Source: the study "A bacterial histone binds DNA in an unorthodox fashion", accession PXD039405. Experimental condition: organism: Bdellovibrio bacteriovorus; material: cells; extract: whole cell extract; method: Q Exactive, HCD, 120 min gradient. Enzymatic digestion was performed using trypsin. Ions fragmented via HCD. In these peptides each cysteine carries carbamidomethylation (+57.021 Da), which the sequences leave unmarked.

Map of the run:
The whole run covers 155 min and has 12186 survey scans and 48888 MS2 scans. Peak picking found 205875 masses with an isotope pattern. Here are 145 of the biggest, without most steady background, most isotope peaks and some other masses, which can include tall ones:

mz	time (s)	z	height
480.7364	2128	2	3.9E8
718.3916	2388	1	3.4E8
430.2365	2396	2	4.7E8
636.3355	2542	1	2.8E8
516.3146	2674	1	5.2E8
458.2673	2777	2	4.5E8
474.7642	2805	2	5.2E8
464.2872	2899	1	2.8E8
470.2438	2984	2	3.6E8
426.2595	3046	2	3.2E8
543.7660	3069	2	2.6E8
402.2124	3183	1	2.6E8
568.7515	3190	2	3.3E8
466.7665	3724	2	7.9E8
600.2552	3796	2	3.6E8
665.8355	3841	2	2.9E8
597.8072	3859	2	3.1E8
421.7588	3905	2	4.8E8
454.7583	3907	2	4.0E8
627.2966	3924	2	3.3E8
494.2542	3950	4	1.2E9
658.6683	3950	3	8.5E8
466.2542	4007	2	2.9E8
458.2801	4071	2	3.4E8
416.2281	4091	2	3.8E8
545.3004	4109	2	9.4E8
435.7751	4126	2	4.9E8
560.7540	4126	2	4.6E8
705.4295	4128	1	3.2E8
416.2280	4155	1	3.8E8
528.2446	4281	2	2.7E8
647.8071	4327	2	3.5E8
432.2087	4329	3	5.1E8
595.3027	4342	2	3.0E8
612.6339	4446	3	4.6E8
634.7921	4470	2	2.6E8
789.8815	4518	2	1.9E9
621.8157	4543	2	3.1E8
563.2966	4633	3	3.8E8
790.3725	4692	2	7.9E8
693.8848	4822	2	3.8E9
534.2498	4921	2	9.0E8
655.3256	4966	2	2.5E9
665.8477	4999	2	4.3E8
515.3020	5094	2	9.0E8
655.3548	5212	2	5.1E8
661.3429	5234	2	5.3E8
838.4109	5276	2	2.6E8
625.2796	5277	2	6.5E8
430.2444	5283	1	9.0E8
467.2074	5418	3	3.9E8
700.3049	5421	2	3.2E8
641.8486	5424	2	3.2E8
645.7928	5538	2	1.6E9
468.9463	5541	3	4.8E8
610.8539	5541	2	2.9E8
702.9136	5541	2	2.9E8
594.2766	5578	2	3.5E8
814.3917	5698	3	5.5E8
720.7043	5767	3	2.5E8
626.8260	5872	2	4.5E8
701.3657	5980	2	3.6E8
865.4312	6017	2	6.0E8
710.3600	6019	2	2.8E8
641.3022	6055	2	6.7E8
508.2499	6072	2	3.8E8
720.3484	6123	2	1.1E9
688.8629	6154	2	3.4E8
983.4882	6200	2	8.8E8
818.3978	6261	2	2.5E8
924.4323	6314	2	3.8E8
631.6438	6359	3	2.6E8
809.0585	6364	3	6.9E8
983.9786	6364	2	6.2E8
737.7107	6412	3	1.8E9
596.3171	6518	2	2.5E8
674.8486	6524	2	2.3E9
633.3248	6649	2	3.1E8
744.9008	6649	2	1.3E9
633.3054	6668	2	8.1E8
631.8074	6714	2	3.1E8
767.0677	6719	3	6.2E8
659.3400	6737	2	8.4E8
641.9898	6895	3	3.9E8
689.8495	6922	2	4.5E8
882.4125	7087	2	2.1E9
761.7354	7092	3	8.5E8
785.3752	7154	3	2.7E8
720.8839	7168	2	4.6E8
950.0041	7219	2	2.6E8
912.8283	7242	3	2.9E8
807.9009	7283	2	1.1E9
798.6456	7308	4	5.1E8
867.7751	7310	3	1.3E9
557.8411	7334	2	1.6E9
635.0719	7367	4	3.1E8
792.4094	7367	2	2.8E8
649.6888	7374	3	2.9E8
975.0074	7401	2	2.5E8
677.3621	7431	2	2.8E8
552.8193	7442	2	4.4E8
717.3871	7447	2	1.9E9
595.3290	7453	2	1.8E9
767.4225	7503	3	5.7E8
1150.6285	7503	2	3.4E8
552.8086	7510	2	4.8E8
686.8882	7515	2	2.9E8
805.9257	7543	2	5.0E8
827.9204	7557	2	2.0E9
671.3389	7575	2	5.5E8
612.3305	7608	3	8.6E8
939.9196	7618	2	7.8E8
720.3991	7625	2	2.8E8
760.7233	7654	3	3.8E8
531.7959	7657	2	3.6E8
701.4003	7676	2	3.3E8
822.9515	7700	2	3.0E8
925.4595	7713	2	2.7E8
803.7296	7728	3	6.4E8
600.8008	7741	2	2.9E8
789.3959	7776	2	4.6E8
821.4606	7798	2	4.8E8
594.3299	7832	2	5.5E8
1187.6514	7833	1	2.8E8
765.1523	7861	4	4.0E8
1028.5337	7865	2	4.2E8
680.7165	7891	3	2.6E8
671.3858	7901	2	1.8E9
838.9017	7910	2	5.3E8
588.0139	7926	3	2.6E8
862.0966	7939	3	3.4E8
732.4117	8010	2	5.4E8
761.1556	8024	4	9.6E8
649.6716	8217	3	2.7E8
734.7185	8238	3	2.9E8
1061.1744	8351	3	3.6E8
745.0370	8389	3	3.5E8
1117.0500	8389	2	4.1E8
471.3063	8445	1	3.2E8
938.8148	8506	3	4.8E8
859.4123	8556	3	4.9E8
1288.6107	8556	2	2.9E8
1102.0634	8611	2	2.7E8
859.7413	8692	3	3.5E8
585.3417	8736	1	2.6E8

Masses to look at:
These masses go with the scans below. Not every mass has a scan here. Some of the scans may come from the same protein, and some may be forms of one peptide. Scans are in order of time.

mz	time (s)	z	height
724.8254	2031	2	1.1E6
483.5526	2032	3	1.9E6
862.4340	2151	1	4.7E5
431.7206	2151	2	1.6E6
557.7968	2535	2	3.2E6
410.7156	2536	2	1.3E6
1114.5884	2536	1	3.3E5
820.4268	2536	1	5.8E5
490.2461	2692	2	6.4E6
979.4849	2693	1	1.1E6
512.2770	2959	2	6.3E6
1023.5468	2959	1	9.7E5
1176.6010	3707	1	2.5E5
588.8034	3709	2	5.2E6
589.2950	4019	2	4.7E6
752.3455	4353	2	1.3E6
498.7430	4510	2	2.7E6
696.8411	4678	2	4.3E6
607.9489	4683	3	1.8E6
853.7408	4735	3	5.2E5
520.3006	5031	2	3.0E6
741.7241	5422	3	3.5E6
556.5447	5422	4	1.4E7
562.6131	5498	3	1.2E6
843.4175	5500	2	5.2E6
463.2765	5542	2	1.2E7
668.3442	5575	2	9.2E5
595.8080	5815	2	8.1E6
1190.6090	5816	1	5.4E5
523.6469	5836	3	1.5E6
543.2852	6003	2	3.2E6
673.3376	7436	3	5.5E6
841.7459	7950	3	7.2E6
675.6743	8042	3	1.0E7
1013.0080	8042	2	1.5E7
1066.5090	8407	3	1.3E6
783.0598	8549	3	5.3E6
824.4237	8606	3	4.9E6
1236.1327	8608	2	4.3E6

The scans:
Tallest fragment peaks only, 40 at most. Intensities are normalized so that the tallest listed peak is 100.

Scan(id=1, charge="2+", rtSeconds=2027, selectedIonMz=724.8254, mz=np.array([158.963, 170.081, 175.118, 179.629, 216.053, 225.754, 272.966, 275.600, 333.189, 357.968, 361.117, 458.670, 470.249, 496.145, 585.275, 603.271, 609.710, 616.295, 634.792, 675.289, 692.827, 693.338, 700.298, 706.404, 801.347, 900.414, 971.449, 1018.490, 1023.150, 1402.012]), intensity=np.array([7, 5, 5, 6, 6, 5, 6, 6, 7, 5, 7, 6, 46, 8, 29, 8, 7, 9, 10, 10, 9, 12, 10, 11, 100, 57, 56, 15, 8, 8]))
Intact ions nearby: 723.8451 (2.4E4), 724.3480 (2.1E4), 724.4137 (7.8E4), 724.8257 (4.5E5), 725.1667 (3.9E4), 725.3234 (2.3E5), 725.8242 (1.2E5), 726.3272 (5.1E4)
Interpreted peaks:
- y_1, 175.118
- y_3, 333.189
- y_4, 470.249
- y_5, 585.275
- y_11²⁺, 603.271
- y_13²⁺, 675.289
- precursor-CH4SO²⁺, 692.827
- y_6, 700.298
- y_7, 801.347
- y_8, 900.414
- y_9, 971.449
Top hit: VSGSM[Oxidation]AVTDDHSAR
Conf.: 99%

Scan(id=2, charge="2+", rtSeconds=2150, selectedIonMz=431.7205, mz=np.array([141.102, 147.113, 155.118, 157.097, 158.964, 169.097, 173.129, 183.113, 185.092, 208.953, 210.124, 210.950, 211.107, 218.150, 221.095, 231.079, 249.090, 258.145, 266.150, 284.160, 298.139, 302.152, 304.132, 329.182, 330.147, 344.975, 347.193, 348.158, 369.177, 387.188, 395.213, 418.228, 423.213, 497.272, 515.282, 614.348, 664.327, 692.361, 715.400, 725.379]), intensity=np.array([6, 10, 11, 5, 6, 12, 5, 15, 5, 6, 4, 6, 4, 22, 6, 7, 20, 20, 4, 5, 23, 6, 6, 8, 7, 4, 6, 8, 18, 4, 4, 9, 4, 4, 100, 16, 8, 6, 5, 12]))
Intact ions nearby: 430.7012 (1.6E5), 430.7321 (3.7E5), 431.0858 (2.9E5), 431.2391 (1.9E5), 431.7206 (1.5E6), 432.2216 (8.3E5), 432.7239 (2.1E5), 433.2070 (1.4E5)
Interpreted peaks:
- int. PA-CO, 141.102
- y_1, 147.113
- int. PA, 169.097
- b_2-CH4SO, 185.092
- y_2, 218.150
- a_2, 221.095
- b_2-H2O, 231.079
- b_2, 249.090
- y_5²⁺, 258.145
- b_3-CH4SO, 284.160
- int. PAE, 298.139
- y_3-H2O, 329.182
- b_3-H2O, 330.147
- y_3, 347.193
- b_3, 348.158
- int. PAEA, 369.177
- y_4, 418.228
- y_5-H2O, 497.272
- y_5, 515.282
- y_6, 614.348
- y_7, 715.400
Top hit: M[Oxidation]TVPAEAK
Conf.: 99%

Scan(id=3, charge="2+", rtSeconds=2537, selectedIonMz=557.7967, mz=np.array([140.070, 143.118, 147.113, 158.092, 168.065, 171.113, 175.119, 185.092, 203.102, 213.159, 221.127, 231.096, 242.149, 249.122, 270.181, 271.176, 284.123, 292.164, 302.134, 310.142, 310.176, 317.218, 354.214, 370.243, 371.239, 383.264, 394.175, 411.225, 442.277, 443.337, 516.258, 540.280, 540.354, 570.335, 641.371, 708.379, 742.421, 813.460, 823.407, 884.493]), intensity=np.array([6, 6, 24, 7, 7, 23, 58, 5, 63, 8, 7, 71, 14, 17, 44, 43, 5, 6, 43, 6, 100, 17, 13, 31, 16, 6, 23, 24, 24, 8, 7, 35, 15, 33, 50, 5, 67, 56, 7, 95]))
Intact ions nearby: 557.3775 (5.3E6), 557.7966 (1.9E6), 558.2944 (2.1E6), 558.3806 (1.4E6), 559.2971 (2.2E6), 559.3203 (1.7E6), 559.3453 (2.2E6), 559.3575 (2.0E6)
Interpreted peaks:
- y_1-NH3, 158.092
- y_1, 175.119
- a_2, 203.102
- b_2, 231.096
- b_3-H2O, 284.123
- b_3, 302.134
- y_3-NH3, 354.214
- y_3, 371.239
- y_4, 442.277
- y_5, 570.335
- y_6, 641.371
- y_7, 742.421
- y_8, 813.460
- y_9, 884.493
Top hit: TEAATAQAPVR
Conf.: 99%

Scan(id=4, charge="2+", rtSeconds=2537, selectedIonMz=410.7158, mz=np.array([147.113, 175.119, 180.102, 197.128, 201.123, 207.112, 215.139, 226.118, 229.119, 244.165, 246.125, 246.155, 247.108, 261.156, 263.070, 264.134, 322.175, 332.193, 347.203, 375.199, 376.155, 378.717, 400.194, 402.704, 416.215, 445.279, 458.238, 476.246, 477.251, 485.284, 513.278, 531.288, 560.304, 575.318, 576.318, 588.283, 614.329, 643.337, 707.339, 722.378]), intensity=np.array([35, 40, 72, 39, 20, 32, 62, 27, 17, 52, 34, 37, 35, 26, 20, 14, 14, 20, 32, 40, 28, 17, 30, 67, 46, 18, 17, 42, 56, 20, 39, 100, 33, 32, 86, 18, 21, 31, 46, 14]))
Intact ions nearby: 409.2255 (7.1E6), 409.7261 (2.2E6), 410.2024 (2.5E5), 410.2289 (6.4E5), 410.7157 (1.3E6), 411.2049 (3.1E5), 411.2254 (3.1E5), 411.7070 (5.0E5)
Interpreted peaks:
- y_1, 147.113
- b_2-CH4SO, 197.128
- y_2, 261.156
- y_3, 332.193
- b_3, 376.155
- precursor-CH4SO²⁺, 378.717
- y_4, 445.279
- y_5, 560.304
- y_6-CH4SO, 643.337
- y_6, 707.339
Top hit: IM[Oxidation]DLANK
Conf.: 90%

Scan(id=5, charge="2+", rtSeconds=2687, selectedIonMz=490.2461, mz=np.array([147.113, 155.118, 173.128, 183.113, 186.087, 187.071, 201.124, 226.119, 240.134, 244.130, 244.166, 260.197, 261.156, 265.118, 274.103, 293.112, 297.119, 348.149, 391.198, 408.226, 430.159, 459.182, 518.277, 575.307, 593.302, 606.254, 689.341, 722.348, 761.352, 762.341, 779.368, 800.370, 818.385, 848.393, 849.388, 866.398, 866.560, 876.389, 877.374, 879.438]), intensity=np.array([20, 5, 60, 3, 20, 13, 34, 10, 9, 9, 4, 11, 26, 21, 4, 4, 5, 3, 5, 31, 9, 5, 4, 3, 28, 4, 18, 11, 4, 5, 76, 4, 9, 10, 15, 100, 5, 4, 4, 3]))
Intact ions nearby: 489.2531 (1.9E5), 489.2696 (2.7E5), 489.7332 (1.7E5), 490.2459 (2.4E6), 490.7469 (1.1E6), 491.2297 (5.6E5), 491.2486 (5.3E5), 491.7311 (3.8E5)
Interpreted peaks:
- y_1, 147.113
- a_2, 173.128
- b_2-H2O, 183.113
- int. GQ, 186.087
- int. GE, 187.071
- b_2, 201.124
- b_3-H2O, 240.134
- y_2-NH3, 244.130
- y_2, 261.156
- int. SGE, 274.103
- y_3-NH3, 391.198
- y_3, 408.226
- y_5, 593.302
- y_6, 722.348
- y_7-H2O, 761.352
- y_7-NH3, 762.341
- y_7, 779.368
- y_8-H2O, 848.393
- y_8, 866.398
Top hit: LSGEGQFNK
Conf.: 99%

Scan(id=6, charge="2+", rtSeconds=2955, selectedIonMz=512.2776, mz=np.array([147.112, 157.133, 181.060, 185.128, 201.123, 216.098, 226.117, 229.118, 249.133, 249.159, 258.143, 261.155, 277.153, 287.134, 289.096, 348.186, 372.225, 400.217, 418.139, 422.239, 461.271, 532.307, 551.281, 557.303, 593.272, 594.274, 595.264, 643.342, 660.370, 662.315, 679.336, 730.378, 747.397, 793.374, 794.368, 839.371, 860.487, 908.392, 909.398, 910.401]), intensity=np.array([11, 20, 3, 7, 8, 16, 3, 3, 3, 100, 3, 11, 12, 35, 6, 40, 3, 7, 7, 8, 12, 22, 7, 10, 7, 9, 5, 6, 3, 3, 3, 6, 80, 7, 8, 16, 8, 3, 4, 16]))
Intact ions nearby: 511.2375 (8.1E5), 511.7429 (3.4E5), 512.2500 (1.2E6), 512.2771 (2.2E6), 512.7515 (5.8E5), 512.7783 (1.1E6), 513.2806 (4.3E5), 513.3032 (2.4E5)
Interpreted peaks:
- y_1, 147.112
- int. IS, 201.123
- int. SQ, 216.098
- a_2, 249.159
- y_5-NH3²⁺, 258.143
- y_2, 261.155
- b_2, 277.153
- int. SQA, 287.134
- y_3, 348.186
- int. ISQA, 400.217
- y_4, 461.271
- y_5, 532.307
- y_6-NH3, 643.342
- y_6, 660.370
- y_7-NH3, 730.378
- y_7, 747.397
- y_8, 860.487
Top hit: YISQAISNK
Conf.: 99%
Probably co-isolated: LACQEFQK [z=2] - b_2 185.128, y_3 422.239, y_4 551.281, y_5 679.336, y_6 839.371, y_7 910.401

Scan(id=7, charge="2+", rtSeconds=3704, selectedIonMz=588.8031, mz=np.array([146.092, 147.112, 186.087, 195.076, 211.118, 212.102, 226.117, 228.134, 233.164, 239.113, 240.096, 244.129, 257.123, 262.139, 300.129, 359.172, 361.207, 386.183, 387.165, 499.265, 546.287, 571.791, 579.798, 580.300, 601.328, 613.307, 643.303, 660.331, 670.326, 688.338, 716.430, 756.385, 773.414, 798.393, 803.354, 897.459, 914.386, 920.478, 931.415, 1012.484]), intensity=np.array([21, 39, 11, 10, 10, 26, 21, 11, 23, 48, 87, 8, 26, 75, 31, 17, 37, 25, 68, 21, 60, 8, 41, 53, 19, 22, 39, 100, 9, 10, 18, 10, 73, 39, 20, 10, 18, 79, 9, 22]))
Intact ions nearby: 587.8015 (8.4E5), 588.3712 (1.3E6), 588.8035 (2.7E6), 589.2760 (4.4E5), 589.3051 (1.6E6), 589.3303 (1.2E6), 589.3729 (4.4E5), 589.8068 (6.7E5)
Interpreted peaks:
- y_1, 147.112
- int. GQ, 186.087
- int. LN, 228.134
- b_2-H2O, 239.113
- b_2-NH3, 240.096
- y_2-H2O, 244.129
- b_2, 257.123
- y_2, 262.139
- int. NGQ, 300.129
- y_3, 361.207
- b_3-H2O, 386.183
- b_3-NH3, 387.165
- b_4-H2O, 499.265
- y_5, 546.287
- precursor-H2O²⁺, 579.798
- precursor-H2O²⁺ 13C, 580.300
- b_5-H2O, 613.307
- y_6-NH3, 643.303
- y_6, 660.331
- b_6-H2O, 670.326
- b_6, 688.338
- y_7-NH3, 756.385
- y_7, 773.414
- b_7-H2O, 798.393
- b_8-H2O, 897.459
- y_8, 920.478
- b_9-H2O, 1012.484
Top hit: QQFLNGQVDK
Conf.: 99%

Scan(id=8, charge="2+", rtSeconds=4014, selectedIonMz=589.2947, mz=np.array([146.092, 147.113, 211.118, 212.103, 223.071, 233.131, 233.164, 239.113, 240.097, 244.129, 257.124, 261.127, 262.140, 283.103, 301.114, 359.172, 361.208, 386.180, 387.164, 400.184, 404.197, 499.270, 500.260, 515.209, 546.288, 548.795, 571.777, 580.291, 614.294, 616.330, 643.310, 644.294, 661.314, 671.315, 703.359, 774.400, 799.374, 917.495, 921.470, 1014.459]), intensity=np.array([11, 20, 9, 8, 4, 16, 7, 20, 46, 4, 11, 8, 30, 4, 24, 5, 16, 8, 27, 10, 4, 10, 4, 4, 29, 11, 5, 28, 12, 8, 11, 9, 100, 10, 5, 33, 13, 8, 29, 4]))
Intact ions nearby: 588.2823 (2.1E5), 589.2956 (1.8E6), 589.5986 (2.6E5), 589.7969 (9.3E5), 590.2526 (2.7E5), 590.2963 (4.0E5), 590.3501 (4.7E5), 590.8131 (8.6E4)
Against scan 7, the neutral mass is about 0.98 Da heavier. The peaks in common include that scan's b_2, y_1, y_2, y_3 and y_5. Shifted by that mass: scan 7's y_6 to 661.314, y_7 to 774.400, y_8 to 921.470.
Interpreted peaks:
- y_1, 147.113
- b_2-H2O, 239.113
- b_2-NH3, 240.097
- y_2-H2O, 244.129
- b_2, 257.124
- y_2, 262.140
- int. N[Deamidated]GQ, 301.114
- y_3, 361.208
- b_3-H2O, 386.180
- b_3-NH3, 387.164
- int. N[Deamidated]GQV, 400.184
- b_3, 404.197
- b_4-H2O, 499.270
- y_5, 546.288
- precursor-H2O²⁺, 580.291
- b_5-H2O, 614.294
- y_6-H2O, 643.310
- y_6-NH3, 644.294
- y_6, 661.314
- b_6-H2O, 671.315
- y_7, 774.400
- b_7-H2O, 799.374
- y_8, 921.470
- b_9-NH3, 1014.459
Top hit: QQFLN[Deamidated]GQVDK
Conf.: 98%

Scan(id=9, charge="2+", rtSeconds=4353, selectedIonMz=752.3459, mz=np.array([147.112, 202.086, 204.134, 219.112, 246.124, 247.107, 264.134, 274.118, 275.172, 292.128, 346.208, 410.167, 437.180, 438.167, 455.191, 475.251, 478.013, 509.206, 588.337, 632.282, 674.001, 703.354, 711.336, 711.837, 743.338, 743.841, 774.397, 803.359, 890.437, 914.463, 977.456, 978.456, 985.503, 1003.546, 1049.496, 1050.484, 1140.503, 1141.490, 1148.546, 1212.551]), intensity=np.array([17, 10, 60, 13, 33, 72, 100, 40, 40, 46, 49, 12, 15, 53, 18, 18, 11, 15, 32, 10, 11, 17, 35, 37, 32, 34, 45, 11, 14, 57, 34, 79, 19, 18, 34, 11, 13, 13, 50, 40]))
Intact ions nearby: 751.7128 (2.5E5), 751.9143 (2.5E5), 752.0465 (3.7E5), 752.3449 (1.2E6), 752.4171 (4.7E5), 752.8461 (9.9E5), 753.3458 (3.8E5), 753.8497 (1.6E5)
Interpreted peaks:
- y_1, 147.112
- y_2, 204.134
- a_2, 264.134
- b_2-H2O, 274.118
- y_3, 275.172
- b_2, 292.128
- y_4, 346.208
- b_3-H2O, 437.180
- b_3-NH3, 438.167
- b_3, 455.191
- y_5, 475.251
- b_4-NH3, 509.206
- y_6, 588.337
- y_7, 703.354
- precursor-H2O²⁺, 743.338
- precursor-NH3²⁺, 743.841
- y_8, 774.397
- y_10, 978.456
- y_11, 1049.496
- y_12, 1212.551
Top hit: QYYAGM[Oxidation]ADLEAAGK
Conf.: 99%

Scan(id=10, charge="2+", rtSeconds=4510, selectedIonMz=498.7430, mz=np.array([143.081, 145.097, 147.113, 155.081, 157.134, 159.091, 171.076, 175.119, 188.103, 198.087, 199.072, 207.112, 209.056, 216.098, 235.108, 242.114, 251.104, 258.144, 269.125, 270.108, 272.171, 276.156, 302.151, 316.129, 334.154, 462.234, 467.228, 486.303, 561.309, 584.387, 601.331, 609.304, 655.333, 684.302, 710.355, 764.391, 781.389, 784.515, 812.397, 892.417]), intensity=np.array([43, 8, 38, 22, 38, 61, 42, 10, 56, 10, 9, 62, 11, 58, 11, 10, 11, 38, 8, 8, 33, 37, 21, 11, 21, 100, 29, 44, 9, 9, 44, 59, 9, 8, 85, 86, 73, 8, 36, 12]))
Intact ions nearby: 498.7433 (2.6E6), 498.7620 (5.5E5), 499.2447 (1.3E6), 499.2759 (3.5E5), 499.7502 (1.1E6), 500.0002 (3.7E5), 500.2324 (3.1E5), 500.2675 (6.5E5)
Interpreted peaks:
- y_1, 147.113
- Imm-W, 159.091
- a_2, 188.103
- b_2-H2O, 198.087
- b_2-NH3, 199.072
- b_2, 216.098
- y_2-H2O, 258.144
- b_3-H2O, 269.125
- b_3-NH3, 270.108
- y_2, 276.156
- int. WE, 316.129
- int. FW, 334.154
- y_3, 462.234
- y_4, 609.304
- y_5, 710.355
- y_6, 781.389
Top hit: NTATFWEK
Conf.: 99%

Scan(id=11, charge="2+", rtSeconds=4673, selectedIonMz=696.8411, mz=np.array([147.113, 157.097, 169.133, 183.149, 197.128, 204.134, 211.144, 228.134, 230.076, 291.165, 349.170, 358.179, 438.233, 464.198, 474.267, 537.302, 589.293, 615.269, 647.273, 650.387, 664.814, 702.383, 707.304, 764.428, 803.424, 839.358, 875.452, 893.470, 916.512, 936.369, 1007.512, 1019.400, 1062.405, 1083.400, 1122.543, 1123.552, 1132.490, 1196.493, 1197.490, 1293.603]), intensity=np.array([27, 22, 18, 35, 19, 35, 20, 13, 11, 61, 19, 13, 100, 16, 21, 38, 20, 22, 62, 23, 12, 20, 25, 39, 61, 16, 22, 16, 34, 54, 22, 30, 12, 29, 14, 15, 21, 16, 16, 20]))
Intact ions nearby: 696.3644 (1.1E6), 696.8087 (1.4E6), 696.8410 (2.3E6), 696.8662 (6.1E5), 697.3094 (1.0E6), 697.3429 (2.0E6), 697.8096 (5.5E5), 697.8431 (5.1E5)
Interpreted peaks:
- y_1, 147.113
- b_2, 157.097
- y_2, 204.134
- int. NL, 228.134
- int. ND, 230.076
- y_3, 291.165
- y_4, 438.233
- int. NLVF, 474.267
- y_5, 537.302
- y_6, 650.387
- y_7, 764.428
- b_8-NH3, 839.358
- y_8-H2O, 875.452
- y_8, 893.470
- y_9, 1007.512
- y_10, 1122.543
- y_10 13C, 1123.552
- y_12, 1293.603
Top hit: VGNDNENLVFSGK
Conf.: 99%

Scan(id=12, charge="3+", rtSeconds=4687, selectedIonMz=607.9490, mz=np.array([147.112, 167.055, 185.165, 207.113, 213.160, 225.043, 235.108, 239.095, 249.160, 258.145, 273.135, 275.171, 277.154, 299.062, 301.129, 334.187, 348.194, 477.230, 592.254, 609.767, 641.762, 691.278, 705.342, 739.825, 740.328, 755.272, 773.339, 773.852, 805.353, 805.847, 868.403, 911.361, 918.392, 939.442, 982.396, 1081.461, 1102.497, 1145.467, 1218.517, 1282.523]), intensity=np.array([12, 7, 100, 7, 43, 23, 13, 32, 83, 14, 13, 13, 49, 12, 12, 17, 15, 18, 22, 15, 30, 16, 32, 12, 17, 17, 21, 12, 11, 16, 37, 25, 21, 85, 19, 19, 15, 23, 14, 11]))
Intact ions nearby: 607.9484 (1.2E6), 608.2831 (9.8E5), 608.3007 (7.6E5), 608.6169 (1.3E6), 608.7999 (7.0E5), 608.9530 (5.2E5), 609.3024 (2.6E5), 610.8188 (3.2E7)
Interpreted peaks:
- y_1, 147.112
- a_2, 185.165
- b_2, 213.160
- int. PVH, 334.187
- y_11-CH4SO²⁺, 609.767
- y_11²⁺, 641.762
- y_6-CH4SO, 691.278
- y_13²⁺, 739.825
- y_13²⁺ 13C, 740.328
- y_6, 755.272
- y_14²⁺, 805.353
- y_14²⁺ 13C, 805.847
- y_8, 911.361
- y_9, 982.396
- y_10-CH4SO, 1081.461
- y_10, 1145.467
- y_11-CH4SO, 1218.517
- y_11, 1282.523
Top hit: VIMPVHYAGVGCEM[Oxidation]DK
Conf.: 99%

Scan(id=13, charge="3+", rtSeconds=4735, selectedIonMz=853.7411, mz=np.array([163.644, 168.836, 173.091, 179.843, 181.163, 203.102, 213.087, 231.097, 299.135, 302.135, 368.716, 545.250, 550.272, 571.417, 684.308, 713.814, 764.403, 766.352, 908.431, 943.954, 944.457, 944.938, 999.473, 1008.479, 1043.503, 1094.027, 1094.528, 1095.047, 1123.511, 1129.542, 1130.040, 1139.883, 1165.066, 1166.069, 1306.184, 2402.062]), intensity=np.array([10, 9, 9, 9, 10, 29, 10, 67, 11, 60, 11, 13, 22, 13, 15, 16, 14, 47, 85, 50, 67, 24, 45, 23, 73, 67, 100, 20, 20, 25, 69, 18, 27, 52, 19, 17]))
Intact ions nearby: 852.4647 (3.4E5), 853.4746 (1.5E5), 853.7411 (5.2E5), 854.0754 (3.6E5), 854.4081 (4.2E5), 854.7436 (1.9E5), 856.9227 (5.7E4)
Interpreted peaks:
- int. AT, 173.091
- a_2, 203.102
- b_2-H2O, 213.087
- b_2, 231.097
- b_3, 302.135
- b_6, 545.250
- y_5, 550.272
- y_7, 766.352
- y_16²⁺, 908.431
- y_17²⁺, 943.954
- y_17²⁺ 13C, 944.457
- y_18-NH3²⁺, 999.473
- y_19²⁺, 1043.503
- y_20²⁺, 1094.027
- y_20²⁺ 13C, 1094.528
- y_10, 1123.511
- y_21²⁺, 1129.542
- y_22²⁺, 1165.066
Top hit: TEAATAQAPVRQPDIEDSEGFNGR
Conf.: 90%

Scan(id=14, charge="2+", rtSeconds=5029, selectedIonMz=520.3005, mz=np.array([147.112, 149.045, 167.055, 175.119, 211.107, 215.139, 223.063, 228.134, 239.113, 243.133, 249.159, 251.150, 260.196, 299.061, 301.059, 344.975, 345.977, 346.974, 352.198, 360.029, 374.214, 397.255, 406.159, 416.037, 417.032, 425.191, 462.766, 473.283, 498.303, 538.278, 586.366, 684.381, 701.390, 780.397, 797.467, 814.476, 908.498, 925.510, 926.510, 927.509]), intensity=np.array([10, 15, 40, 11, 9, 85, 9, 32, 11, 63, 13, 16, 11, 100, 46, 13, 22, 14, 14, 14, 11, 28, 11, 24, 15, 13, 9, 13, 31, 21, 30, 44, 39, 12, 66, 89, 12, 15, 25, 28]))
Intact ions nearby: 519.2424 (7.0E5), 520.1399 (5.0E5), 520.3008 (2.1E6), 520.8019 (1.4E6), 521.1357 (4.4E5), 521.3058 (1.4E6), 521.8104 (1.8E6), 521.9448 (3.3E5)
Interpreted peaks:
- y_1, 147.112
- a_2, 215.139
- b_2, 243.133
- y_2, 260.196
- int. THL, 352.198
- y_3, 397.255
- int. WTH, 425.191
- y_4, 498.303
- int. LWTH, 538.278
- y_5, 684.381
- b_6, 780.397
- y_6, 797.467
- y_7-H2O, 908.498
- y_7, 926.510
- y_7 13C, 927.509
Top hit: IELWTHLK
Conf.: 99%

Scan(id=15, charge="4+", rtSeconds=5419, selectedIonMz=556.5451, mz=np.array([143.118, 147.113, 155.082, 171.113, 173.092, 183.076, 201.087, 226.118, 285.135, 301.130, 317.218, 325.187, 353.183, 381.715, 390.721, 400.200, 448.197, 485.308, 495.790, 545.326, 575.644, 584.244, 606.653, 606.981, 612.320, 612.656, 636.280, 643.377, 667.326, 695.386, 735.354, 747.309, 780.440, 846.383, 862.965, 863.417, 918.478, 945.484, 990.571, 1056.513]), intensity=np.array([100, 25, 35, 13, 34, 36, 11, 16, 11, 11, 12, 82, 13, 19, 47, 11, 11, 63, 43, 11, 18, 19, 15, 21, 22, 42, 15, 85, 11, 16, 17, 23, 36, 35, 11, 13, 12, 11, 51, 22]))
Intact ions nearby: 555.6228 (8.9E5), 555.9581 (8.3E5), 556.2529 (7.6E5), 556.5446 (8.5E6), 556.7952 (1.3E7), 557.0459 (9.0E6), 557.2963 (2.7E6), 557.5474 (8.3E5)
Interpreted peaks:
- int. GI-CO, 143.118
- y_1, 147.113
- int. GI, 171.113
- a_2, 173.092
- b_2-H2O, 183.076
- b_2, 201.087
- int. PAG, 226.118
- int. FH, 285.135
- int. HY, 301.130
- y_3, 317.218
- b_4-H2O, 353.183
- y_8-H2O²⁺, 381.715
- y_8²⁺, 390.721
- int. HYV, 400.200
- int. FHY, 448.197
- y_5, 485.308
- y_10²⁺, 495.790
- y_11²⁺, 545.326
- y_16³⁺, 575.644
- y_7, 643.377
- y_13²⁺, 695.386
- y_8, 780.440
- y_16²⁺, 862.965
- y_17-NH3²⁺, 918.478
- y_10, 990.571
Top hit: EAGIQSTFHYVPLHSAPAGLK
Conf.: 99%

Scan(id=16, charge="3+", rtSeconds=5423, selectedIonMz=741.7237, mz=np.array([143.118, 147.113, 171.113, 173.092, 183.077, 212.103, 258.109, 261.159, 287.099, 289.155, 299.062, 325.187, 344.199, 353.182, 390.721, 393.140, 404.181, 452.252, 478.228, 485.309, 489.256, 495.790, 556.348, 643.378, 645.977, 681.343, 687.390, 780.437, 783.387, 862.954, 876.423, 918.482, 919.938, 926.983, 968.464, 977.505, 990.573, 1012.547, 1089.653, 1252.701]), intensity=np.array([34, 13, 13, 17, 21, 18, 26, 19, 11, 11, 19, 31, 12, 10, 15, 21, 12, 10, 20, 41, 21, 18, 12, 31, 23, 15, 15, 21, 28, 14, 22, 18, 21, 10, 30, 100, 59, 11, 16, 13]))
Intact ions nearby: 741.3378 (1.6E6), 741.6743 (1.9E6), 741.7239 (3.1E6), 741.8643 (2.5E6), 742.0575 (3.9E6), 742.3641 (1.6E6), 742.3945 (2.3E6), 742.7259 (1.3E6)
Same neutral mass as scan 15, at another charge and at about the same time. The peaks in common include scan 15's y_1, y_5, y_7, y_8, y_8²⁺, y_10, y_10²⁺ and y_16²⁺.
Interpreted peaks:
- int. GI-CO, 143.118
- y_1, 147.113
- int. GI, 171.113
- a_2, 173.092
- b_2-H2O, 183.077
- b_3, 258.109
- b_4-H2O, 353.182
- y_8²⁺, 390.721
- y_5, 485.309
- y_10²⁺, 495.790
- y_6, 556.348
- y_7, 643.378
- y_8, 780.437
- y_16²⁺, 862.954
- y_17-NH3²⁺, 918.482
- y_17²⁺, 926.983
- y_10, 990.573
- y_11, 1089.653
- y_12, 1252.701
Top hit: EAGIQSTFHYVPLHSAPAGLK
Conf.: 99%

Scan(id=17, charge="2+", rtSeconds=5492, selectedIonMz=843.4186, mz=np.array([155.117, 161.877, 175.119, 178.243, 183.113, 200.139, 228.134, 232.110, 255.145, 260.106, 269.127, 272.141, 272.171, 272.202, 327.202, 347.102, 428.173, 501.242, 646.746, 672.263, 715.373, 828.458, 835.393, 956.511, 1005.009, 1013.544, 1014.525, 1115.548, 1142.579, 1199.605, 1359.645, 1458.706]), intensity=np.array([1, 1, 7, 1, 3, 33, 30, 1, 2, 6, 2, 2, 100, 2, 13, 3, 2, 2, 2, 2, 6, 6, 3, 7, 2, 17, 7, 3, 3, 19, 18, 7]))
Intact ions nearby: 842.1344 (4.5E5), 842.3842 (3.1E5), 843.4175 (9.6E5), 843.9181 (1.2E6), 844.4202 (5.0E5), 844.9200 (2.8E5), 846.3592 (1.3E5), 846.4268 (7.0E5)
Interpreted peaks:
- y_1, 175.119
- a_2, 200.139
- b_2, 228.134
- int. VC-CO, 232.110
- y_2-NH3, 255.145
- int. VC, 260.106
- y_2, 272.171
- b_3, 327.202
- int. CGE, 347.102
- y_4, 501.242
- y_6, 715.373
- y_7, 828.458
- y_9, 956.511
- y_10, 1013.544
- y_11, 1142.579
- y_12, 1199.605
- y_13, 1359.645
- y_14, 1458.706
Top hit: NIVCGEGGALTINDPR
Conf.: 99%

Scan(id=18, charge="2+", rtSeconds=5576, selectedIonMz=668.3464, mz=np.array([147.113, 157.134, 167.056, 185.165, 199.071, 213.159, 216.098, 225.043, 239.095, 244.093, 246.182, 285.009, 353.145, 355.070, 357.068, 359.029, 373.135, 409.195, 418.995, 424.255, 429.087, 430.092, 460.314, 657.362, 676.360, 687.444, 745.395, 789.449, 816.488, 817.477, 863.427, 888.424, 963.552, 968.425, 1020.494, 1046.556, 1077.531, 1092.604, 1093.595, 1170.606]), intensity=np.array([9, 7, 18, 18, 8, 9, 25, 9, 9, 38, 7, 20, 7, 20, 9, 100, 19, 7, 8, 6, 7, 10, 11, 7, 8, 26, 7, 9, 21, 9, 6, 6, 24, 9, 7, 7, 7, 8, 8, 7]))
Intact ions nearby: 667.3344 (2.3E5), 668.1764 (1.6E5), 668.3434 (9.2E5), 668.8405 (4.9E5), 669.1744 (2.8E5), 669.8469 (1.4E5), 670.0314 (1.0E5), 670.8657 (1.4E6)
Interpreted peaks:
- y_1, 147.113
- a_2, 216.098
- b_2, 244.093
- y_2, 246.182
- b_3, 373.135
- y_4, 460.314
- y_7, 687.444
- y_8, 816.488
- y_9, 963.552
- y_10, 1092.604
Top hit: NEEFEGAVTIVK
Conf.: 99%

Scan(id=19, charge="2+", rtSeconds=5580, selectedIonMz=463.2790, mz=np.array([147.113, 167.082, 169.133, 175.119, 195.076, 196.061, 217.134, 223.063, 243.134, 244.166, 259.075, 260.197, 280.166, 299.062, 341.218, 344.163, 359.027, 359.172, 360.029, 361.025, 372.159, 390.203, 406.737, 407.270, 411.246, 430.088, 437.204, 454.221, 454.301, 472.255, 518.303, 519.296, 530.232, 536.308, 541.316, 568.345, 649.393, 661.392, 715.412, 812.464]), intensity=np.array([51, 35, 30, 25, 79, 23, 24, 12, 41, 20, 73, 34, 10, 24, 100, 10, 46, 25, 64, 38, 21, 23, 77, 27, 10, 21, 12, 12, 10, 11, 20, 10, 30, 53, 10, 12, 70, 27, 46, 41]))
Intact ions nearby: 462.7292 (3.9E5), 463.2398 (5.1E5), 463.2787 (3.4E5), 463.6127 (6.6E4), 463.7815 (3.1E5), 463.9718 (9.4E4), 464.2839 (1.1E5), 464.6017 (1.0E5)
Interpreted peaks:
- y_1, 147.113
- y_2, 244.166
- y_3, 341.218
- int. PFN, 359.172
- y_7²⁺, 406.737
- y_4, 454.301
- b_4, 472.255
- y_5, 568.345
- y_6, 715.412
- y_7, 812.464
Top hit: IPFNLPPK
Conf.: 85%
Runners-up: IPFNIPPK, probability 10%
I/L variants: identical fragment masses.

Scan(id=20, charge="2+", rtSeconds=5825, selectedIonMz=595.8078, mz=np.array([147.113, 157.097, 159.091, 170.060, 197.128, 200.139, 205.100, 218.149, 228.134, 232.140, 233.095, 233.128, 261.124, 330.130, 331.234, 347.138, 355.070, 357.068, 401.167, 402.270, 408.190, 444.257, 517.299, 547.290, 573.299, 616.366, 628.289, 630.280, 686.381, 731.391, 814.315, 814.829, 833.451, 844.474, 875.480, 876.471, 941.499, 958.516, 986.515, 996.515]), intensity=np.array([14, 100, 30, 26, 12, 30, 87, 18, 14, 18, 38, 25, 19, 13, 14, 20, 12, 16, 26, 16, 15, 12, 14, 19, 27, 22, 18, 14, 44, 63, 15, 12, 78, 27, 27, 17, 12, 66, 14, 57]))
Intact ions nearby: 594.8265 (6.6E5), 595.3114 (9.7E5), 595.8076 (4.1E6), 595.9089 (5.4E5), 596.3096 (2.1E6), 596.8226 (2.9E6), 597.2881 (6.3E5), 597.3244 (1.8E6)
Interpreted peaks:
- y_1, 147.113
- y_2-H2O, 200.139
- a_2, 205.100
- y_2, 218.149
- b_2, 233.095
- int. DVD, 330.130
- y_3, 331.234
- b_3, 347.138
- int. DVDA, 401.167
- y_4, 402.270
- y_5, 517.299
- y_6, 616.366
- y_7, 731.391
- y_8, 844.474
- y_9-NH3, 941.499
- y_9, 958.516
Top hit: TMNIDVDAIAK
Conf.: 99%

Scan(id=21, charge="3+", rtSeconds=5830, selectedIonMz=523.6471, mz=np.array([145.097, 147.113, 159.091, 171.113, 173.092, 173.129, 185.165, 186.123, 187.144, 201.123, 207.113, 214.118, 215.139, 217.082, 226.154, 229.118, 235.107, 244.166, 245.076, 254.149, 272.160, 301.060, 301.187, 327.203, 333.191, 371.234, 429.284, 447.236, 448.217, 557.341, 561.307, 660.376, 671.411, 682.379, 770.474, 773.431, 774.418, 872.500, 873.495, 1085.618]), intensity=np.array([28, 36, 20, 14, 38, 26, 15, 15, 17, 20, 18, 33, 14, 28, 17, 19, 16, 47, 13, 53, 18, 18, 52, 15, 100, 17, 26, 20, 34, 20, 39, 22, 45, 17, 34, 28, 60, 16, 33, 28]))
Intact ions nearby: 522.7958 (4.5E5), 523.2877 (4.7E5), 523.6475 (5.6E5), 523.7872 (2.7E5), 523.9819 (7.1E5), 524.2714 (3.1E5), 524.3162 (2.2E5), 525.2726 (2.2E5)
Interpreted peaks:
- y_1, 147.113
- b_2, 171.113
- y_2-H2O, 186.123
- a_3, 244.166
- b_3-H2O, 254.149
- b_3, 272.160
- y_3, 301.187
- y_6-H2O²⁺, 327.203
- y_4, 429.284
- y_6, 671.411
- b_7-H2O, 682.379
- y_7, 770.474
- y_10, 1085.618
Top hit: IGTLVSEVVEIKPGK
Conf.: 99%

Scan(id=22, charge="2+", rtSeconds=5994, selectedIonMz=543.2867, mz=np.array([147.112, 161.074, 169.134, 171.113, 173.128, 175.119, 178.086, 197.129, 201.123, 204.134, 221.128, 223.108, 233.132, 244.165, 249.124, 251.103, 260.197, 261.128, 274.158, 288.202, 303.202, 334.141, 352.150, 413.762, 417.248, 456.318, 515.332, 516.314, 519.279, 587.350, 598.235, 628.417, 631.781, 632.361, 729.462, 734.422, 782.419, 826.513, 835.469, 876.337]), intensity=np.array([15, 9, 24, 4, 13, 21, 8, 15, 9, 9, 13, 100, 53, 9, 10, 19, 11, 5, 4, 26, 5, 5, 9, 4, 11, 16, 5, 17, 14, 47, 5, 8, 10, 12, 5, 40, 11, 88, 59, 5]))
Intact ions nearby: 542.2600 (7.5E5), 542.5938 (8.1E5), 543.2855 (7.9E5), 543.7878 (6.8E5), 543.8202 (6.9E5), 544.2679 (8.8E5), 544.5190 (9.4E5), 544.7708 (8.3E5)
Interpreted peaks:
- int. AV, 171.113
- y_1, 175.119
- int. TF-CO, 221.128
- a_2, 223.108
- int. TF, 249.124
- b_2, 251.103
- y_2, 288.202
- b_3-H2O, 334.141
- b_3, 352.150
- y_3, 417.248
- y_4, 516.314
- y_5, 587.350
- y_6, 734.422
- y_7, 835.469
Top hit: SYTFAVEIR
Conf.: 99%

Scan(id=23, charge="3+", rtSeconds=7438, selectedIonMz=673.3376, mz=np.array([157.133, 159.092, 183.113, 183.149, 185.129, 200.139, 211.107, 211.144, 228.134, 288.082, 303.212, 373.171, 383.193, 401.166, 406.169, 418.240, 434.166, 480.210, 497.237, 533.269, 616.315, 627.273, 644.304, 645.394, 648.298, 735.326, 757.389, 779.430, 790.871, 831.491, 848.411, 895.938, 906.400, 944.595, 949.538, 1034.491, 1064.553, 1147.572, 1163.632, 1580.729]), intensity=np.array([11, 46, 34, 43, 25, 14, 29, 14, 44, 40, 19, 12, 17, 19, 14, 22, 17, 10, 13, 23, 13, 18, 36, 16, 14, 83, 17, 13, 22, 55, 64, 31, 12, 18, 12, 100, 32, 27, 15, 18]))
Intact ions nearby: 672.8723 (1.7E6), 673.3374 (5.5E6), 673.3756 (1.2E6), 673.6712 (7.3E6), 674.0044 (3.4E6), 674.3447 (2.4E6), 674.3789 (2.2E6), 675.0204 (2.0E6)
Interpreted peaks:
- Imm-W, 159.092
- int. PI-CO, 183.149
- a_2, 200.139
- b_2-NH3, 211.107
- int. PI, 211.144
- b_2, 228.134
- y_2, 303.212
- int. PIGD, 383.193
- y_3, 418.240
- int. GDNF, 434.166
- int. PIGDN, 497.237
- y_4, 533.269
- int. PIGDNF, 644.304
- y_5, 648.298
- y_6, 735.326
- y_13²⁺, 790.871
- y_7, 848.411
- y_15²⁺, 895.938
- y_8, 1034.491
- y_9, 1147.572
- y_13, 1580.729
Top hit: LNPIGDNFIWLSDDDRK
Conf.: 99%

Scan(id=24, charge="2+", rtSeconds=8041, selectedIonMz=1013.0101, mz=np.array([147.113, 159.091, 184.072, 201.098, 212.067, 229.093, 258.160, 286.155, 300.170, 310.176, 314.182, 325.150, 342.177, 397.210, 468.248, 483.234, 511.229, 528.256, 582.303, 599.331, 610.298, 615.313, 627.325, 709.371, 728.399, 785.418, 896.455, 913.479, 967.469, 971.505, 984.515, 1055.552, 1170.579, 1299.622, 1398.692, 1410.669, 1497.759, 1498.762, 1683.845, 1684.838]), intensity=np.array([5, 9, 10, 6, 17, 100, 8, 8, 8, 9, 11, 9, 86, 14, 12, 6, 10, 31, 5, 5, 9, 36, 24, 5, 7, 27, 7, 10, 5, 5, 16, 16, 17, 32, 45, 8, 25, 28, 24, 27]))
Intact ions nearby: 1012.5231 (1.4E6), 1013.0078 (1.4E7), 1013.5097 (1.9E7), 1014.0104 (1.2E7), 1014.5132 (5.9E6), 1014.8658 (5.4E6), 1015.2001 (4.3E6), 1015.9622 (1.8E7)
Interpreted peaks:
- y_1, 147.113
- Imm-W, 159.091
- a_2, 201.098
- b_2-NH3, 212.067
- b_2, 229.093
- int. WV-CO, 258.160
- int. WV, 286.155
- int. IW, 300.170
- y_2, 310.176
- a_3, 314.182
- b_3-NH3, 325.150
- b_3, 342.177
- y_3, 397.210
- y_4, 468.248
- b_4-NH3, 511.229
- b_4, 528.256
- a_5, 599.331
- b_5-NH3, 610.298
- y_5, 615.313
- b_5, 627.325
- b_6-NH3, 709.371
- y_6, 728.399
- y_7, 785.418
- y_8-NH3, 896.455
- y_8, 913.479
- y_9, 984.515
- y_10, 1055.552
- y_11, 1170.579
- y_12, 1299.622
- y_13, 1398.692
- y_14, 1497.759
- y_14 13C, 1498.762
- y_15, 1683.845
- y_15 13C, 1684.838
Top hit: NNIWVVEDAAQGIFASYK
Conf.: 99%

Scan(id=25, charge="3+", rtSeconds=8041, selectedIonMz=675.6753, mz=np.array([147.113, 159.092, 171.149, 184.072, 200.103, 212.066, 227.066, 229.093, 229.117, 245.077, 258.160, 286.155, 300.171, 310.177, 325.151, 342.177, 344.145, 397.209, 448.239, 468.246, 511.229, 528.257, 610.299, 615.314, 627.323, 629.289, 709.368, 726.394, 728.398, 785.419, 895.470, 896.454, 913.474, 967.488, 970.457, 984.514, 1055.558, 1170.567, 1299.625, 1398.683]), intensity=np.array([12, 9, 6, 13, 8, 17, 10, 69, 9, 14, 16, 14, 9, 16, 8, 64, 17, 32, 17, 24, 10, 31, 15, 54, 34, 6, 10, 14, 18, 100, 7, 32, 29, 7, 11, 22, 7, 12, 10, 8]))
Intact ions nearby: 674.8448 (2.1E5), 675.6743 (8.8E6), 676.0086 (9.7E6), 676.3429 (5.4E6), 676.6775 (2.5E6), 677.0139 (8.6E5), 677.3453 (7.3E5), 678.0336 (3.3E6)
The same neutral mass as scan 24, in a different charge state and at about the same time. Recurring here: that scan's y_5, y_6, y_7, y_8, y_9, y_10, y_12 and y_13.
Interpreted peaks:
- y_1, 147.113
- Imm-W, 159.092
- int. AQ, 200.103
- b_2-NH3, 212.066
- int. ED-H2O, 227.066
- b_2, 229.093
- int. VE, 229.117
- int. ED, 245.077
- int. WV-CO, 258.160
- int. WV, 286.155
- int. IW, 300.171
- y_2, 310.177
- b_3-NH3, 325.151
- b_3, 342.177
- int. VED, 344.145
- y_3, 397.209
- y_8-H2O²⁺, 448.239
- y_4, 468.246
- b_4-NH3, 511.229
- b_4, 528.257
- b_5-NH3, 610.299
- y_5, 615.314
- b_5, 627.323
- b_6-NH3, 709.368
- b_6, 726.394
- y_6, 728.398
- y_7, 785.419
- y_8-H2O, 895.470
- y_8-NH3, 896.454
- y_8, 913.474
- y_9-NH3, 967.488
- b_8, 970.457
- y_9, 984.514
- y_10, 1055.558
- y_12, 1299.625
- y_13, 1398.683
Top hit: NNIWVVEDAAQGIFASYK
Conf.: 99%

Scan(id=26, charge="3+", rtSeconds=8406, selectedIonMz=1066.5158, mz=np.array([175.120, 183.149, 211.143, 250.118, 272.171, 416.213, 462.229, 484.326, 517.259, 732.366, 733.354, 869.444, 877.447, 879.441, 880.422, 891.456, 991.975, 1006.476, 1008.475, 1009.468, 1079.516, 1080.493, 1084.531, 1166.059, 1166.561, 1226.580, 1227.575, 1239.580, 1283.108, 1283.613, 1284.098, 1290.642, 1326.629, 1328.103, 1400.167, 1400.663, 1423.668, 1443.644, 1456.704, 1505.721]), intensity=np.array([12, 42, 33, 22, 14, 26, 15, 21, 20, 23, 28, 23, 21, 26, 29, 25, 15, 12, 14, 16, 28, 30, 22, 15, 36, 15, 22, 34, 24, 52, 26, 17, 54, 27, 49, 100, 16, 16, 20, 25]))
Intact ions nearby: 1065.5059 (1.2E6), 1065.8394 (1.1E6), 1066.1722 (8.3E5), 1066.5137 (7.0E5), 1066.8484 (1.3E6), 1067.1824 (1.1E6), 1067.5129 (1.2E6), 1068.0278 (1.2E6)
Interpreted peaks:
- y_1, 175.120
- y_2, 272.171
- y_4, 484.326
- y_12-NH3²⁺, 733.354
- y_14²⁺, 869.444
- y_7, 891.456
- y_8, 1006.476
- y_18²⁺, 1084.531
- y_19²⁺, 1166.059
- y_19²⁺ 13C, 1166.561
- b_21-H2O²⁺, 1226.580
- y_20²⁺, 1239.580
- y_21²⁺, 1283.108
- y_21²⁺ 13C, 1283.613
- y_22²⁺, 1326.629
- y_23²⁺, 1400.167
- y_23²⁺ 13C, 1400.663
- y_24²⁺, 1456.704
Top hit: TSPLFSSFYSVEDRVETFVDYEDLVPR
Conf.: 99%

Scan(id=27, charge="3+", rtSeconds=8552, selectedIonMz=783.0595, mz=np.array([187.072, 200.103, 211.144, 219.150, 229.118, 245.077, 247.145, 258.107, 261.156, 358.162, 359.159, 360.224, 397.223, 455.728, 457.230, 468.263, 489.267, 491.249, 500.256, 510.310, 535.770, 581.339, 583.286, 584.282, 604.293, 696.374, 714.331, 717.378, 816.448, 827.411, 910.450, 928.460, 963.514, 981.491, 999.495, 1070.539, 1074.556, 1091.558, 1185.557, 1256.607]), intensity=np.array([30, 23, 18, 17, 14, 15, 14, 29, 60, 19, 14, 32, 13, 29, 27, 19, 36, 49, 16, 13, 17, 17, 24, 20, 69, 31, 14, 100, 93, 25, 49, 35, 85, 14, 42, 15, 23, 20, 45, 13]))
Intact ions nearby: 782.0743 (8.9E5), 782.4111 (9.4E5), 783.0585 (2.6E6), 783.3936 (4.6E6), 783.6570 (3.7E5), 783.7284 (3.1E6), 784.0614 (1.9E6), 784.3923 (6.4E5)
Interpreted peaks:
- int. AD, 187.072
- int. AQ, 200.103
- b_2, 211.144
- int. FV-CO, 219.150
- int. LD, 229.118
- int. DE, 245.077
- int. FV, 247.145
- int. AAD, 258.107
- y_2, 261.156
- int. LDE, 358.162
- int. TAAD, 359.159
- y_3, 360.224
- int. PLW, 397.223
- int. VLDE, 457.230
- int. PLWA, 468.263
- y_4, 489.267
- b_4, 510.310
- b_5, 581.339
- int. PLWAD, 583.286
- y_5, 604.293
- b_6, 696.374
- int. PLWADM, 714.331
- y_6, 717.378
- y_7, 816.448
- b_7, 827.411
- b_8-H2O, 910.450
- b_8, 928.460
- y_8, 963.514
- b_9-H2O, 981.491
- b_9, 999.495
- b_10, 1070.539
- y_9-NH3, 1074.556
- b_11, 1185.557
- b_12, 1256.607
Top hit: LPLWADMTAADAQFVLDEVNK
Conf.: 90%
Runners-up: PLLWADMTAADAQFVLDEVNK, probability 5%
The peaks leave doubt about the order of one residue pair.

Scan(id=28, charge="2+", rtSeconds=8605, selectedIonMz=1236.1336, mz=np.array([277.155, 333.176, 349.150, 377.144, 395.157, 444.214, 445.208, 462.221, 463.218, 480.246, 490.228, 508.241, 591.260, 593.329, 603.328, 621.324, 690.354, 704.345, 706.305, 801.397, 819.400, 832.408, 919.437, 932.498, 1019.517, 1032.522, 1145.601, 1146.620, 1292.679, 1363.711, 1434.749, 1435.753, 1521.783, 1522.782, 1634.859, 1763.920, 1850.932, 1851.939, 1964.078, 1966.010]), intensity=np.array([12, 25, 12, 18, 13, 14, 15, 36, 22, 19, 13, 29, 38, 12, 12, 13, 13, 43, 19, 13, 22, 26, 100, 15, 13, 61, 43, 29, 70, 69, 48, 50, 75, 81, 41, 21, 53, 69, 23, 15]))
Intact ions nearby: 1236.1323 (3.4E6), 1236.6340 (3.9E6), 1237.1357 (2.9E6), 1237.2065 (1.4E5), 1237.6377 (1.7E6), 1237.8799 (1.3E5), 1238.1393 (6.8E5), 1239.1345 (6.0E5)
Interpreted peaks:
- int. YL, 277.155
- y_3, 333.176
- b_4-H2O, 377.144
- b_4, 395.157
- y_4-H2O, 444.214
- y_4, 462.221
- a_5, 480.246
- b_5-H2O, 490.228
- b_5, 508.241
- y_5, 591.260
- a_6, 593.329
- b_6, 621.324
- b_7-H2O, 690.354
- y_6, 704.345
- y_7, 832.408
- y_8, 919.437
- b_10-H2O, 1019.517
- y_9, 1032.522
- y_10, 1145.601
- y_11, 1292.679
- y_12, 1363.711
- y_13, 1434.749
- y_13 13C, 1435.753
- y_14, 1521.783
- y_14 13C, 1522.782
- y_15, 1634.859
- y_16, 1763.920
- y_17, 1850.932
- y_17 13C, 1851.939
Top hit: GSSYLLSELSAAFLLSQLEEGEK
Conf.: 99%

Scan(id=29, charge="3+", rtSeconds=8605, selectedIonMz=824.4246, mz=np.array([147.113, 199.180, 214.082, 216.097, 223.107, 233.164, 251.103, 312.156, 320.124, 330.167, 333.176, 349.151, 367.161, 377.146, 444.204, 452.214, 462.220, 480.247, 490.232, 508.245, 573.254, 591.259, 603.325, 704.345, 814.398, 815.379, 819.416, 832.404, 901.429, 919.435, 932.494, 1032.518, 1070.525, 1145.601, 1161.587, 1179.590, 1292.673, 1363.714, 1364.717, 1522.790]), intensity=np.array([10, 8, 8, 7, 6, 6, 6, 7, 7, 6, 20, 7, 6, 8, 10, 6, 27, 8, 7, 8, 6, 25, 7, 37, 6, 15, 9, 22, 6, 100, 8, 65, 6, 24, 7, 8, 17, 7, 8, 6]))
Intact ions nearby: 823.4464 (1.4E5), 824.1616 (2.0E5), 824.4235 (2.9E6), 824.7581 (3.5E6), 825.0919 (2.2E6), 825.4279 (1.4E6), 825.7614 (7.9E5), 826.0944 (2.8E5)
Same neutral mass as scan 28, at another charge and at about the same time. Recurring here: that scan's y_5, y_6, y_7, y_8, y_9, y_10, y_11 and y_12.
Interpreted peaks:
- y_1, 147.113
- b_3-H2O, 214.082
- int. SQ, 216.097
- int. SY-CO, 223.107
- int. SY, 251.103
- int. LSE-H2O, 312.156
- int. LSE, 330.167
- y_3, 333.176
- b_4-H2O, 377.146
- y_4-H2O, 444.204
- y_4, 462.220
- a_5, 480.247
- b_5-H2O, 490.232
- b_5, 508.245
- y_5-H2O, 573.254
- y_5, 591.259
- y_6, 704.345
- y_7-H2O, 814.398
- y_7-NH3, 815.379
- y_7, 832.404
- y_8-H2O, 901.429
- y_8, 919.435
- y_9, 1032.518
- y_10, 1145.601
- b_12-H2O, 1161.587
- b_12, 1179.590
- y_11, 1292.673
- y_12, 1363.714
- y_12 13C, 1364.717
Top hit: GSSYLLSELSAAFLLSQLEEGEK
Conf.: 99%

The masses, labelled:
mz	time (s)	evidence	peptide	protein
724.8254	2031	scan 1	VSGSM[Oxidation]AVTDDHSAR	rffA
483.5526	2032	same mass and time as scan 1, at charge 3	VSGSM[Oxidation]AVTDDHSAR	rffA
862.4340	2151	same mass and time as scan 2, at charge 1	M[Oxidation]TVPAEAK	rffA
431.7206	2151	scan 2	M[Oxidation]TVPAEAK	rffA
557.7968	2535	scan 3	TEAATAQAPVR	DUF3108 domain-containing protein (Q6MMX2)
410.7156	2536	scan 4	IM[Oxidation]DLANK	rffA
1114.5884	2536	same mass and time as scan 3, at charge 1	TEAATAQAPVR	DUF3108 domain-containing protein (Q6MMX2)
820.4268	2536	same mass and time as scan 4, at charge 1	IM[Oxidation]DLANK	rffA
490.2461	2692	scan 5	LSGEGQFNK	rffA
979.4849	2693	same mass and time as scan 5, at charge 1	LSGEGQFNK	rffA
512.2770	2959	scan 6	YISQAISNK	rffA
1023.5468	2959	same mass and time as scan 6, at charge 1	YISQAISNK	rffA
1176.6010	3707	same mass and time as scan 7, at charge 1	QQFLNGQVDK	rffA
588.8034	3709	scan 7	QQFLNGQVDK	rffA
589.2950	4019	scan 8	QQFLN[Deamidated]GQVDK	rffA
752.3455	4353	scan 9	QYYAGM[Oxidation]ADLEAAGK	rffA
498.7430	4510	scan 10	NTATFWEK	DUF3108 domain-containing protein (Q6MMX2)
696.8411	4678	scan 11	VGNDNENLVFSGK	DUF3108 domain-containing protein (Q6MMX2)
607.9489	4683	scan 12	VIMPVHYAGVGCEM[Oxidation]DK	rffA
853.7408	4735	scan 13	TEAATAQAPVRQPDIEDSEGFNGR	DUF3108 domain-containing protein (Q6MMX2)
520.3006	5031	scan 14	IELWTHLK	rffA
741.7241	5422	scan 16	EAGIQSTFHYVPLHSAPAGLK	rffA
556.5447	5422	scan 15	EAGIQSTFHYVPLHSAPAGLK	rffA
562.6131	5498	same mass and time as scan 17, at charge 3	NIVCGEGGALTINDPR	rffA
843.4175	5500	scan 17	NIVCGEGGALTINDPR	rffA
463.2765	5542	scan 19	IPFNLPPK	rffA
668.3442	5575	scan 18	NEEFEGAVTIVK	DUF3108 domain-containing protein (Q6MMX2)
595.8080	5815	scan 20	TMNIDVDAIAK	rffA
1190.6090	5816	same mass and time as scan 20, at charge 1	TMNIDVDAIAK	rffA
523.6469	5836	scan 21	IGTLVSEVVEIKPGK	DUF3108 domain-containing protein (Q6MMX2)
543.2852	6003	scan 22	SYTFAVEIR	DUF3108 domain-containing protein (Q6MMX2)
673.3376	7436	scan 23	LNPIGDNFIWLSDDDRK	DUF3108 domain-containing protein (Q6MMX2)
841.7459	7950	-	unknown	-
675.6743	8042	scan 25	NNIWVVEDAAQGIFASYK	rffA
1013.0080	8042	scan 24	NNIWVVEDAAQGIFASYK	rffA
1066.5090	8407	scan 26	TSPLFSSFYSVEDRVETFVDYEDLVPR	DUF3108 domain-containing protein (Q6MMX2)
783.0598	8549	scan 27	LPLWADMTAADAQFVLDEVNK	rffA
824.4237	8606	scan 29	GSSYLLSELSAAFLLSQLEEGEK	rffA
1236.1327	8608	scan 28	GSSYLLSELSAAFLLSQLEEGEK	rffA

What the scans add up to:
- Scans 1, 2, 4, 5, 6, 7, 8, 9, 12, 14, 15, 16, 17, 19, 20, 24, 25, 27, 28 and 29: 16 peptides of Lipopolysaccharide biosynthesis protein (rffA, Q6MLY2). These scans cover residues 3-10, 17-25, 27-35, 105-115, 123-163, 183-198, 214-223, 230-252, 263-276, 280-287, 304-332, 336-349 and 353-373 of its 378 residues.
- Scans 3, 10, 11, 13, 18, 21, 22, 23 and 26: 9 peptides of DUF3108 domain-containing protein (Bd1501, Q6MMX2). These scans cover residues 30-41, 119-142, 184-219, 243-250, 296-308, 337-353 and 364-378 of its 378 residues.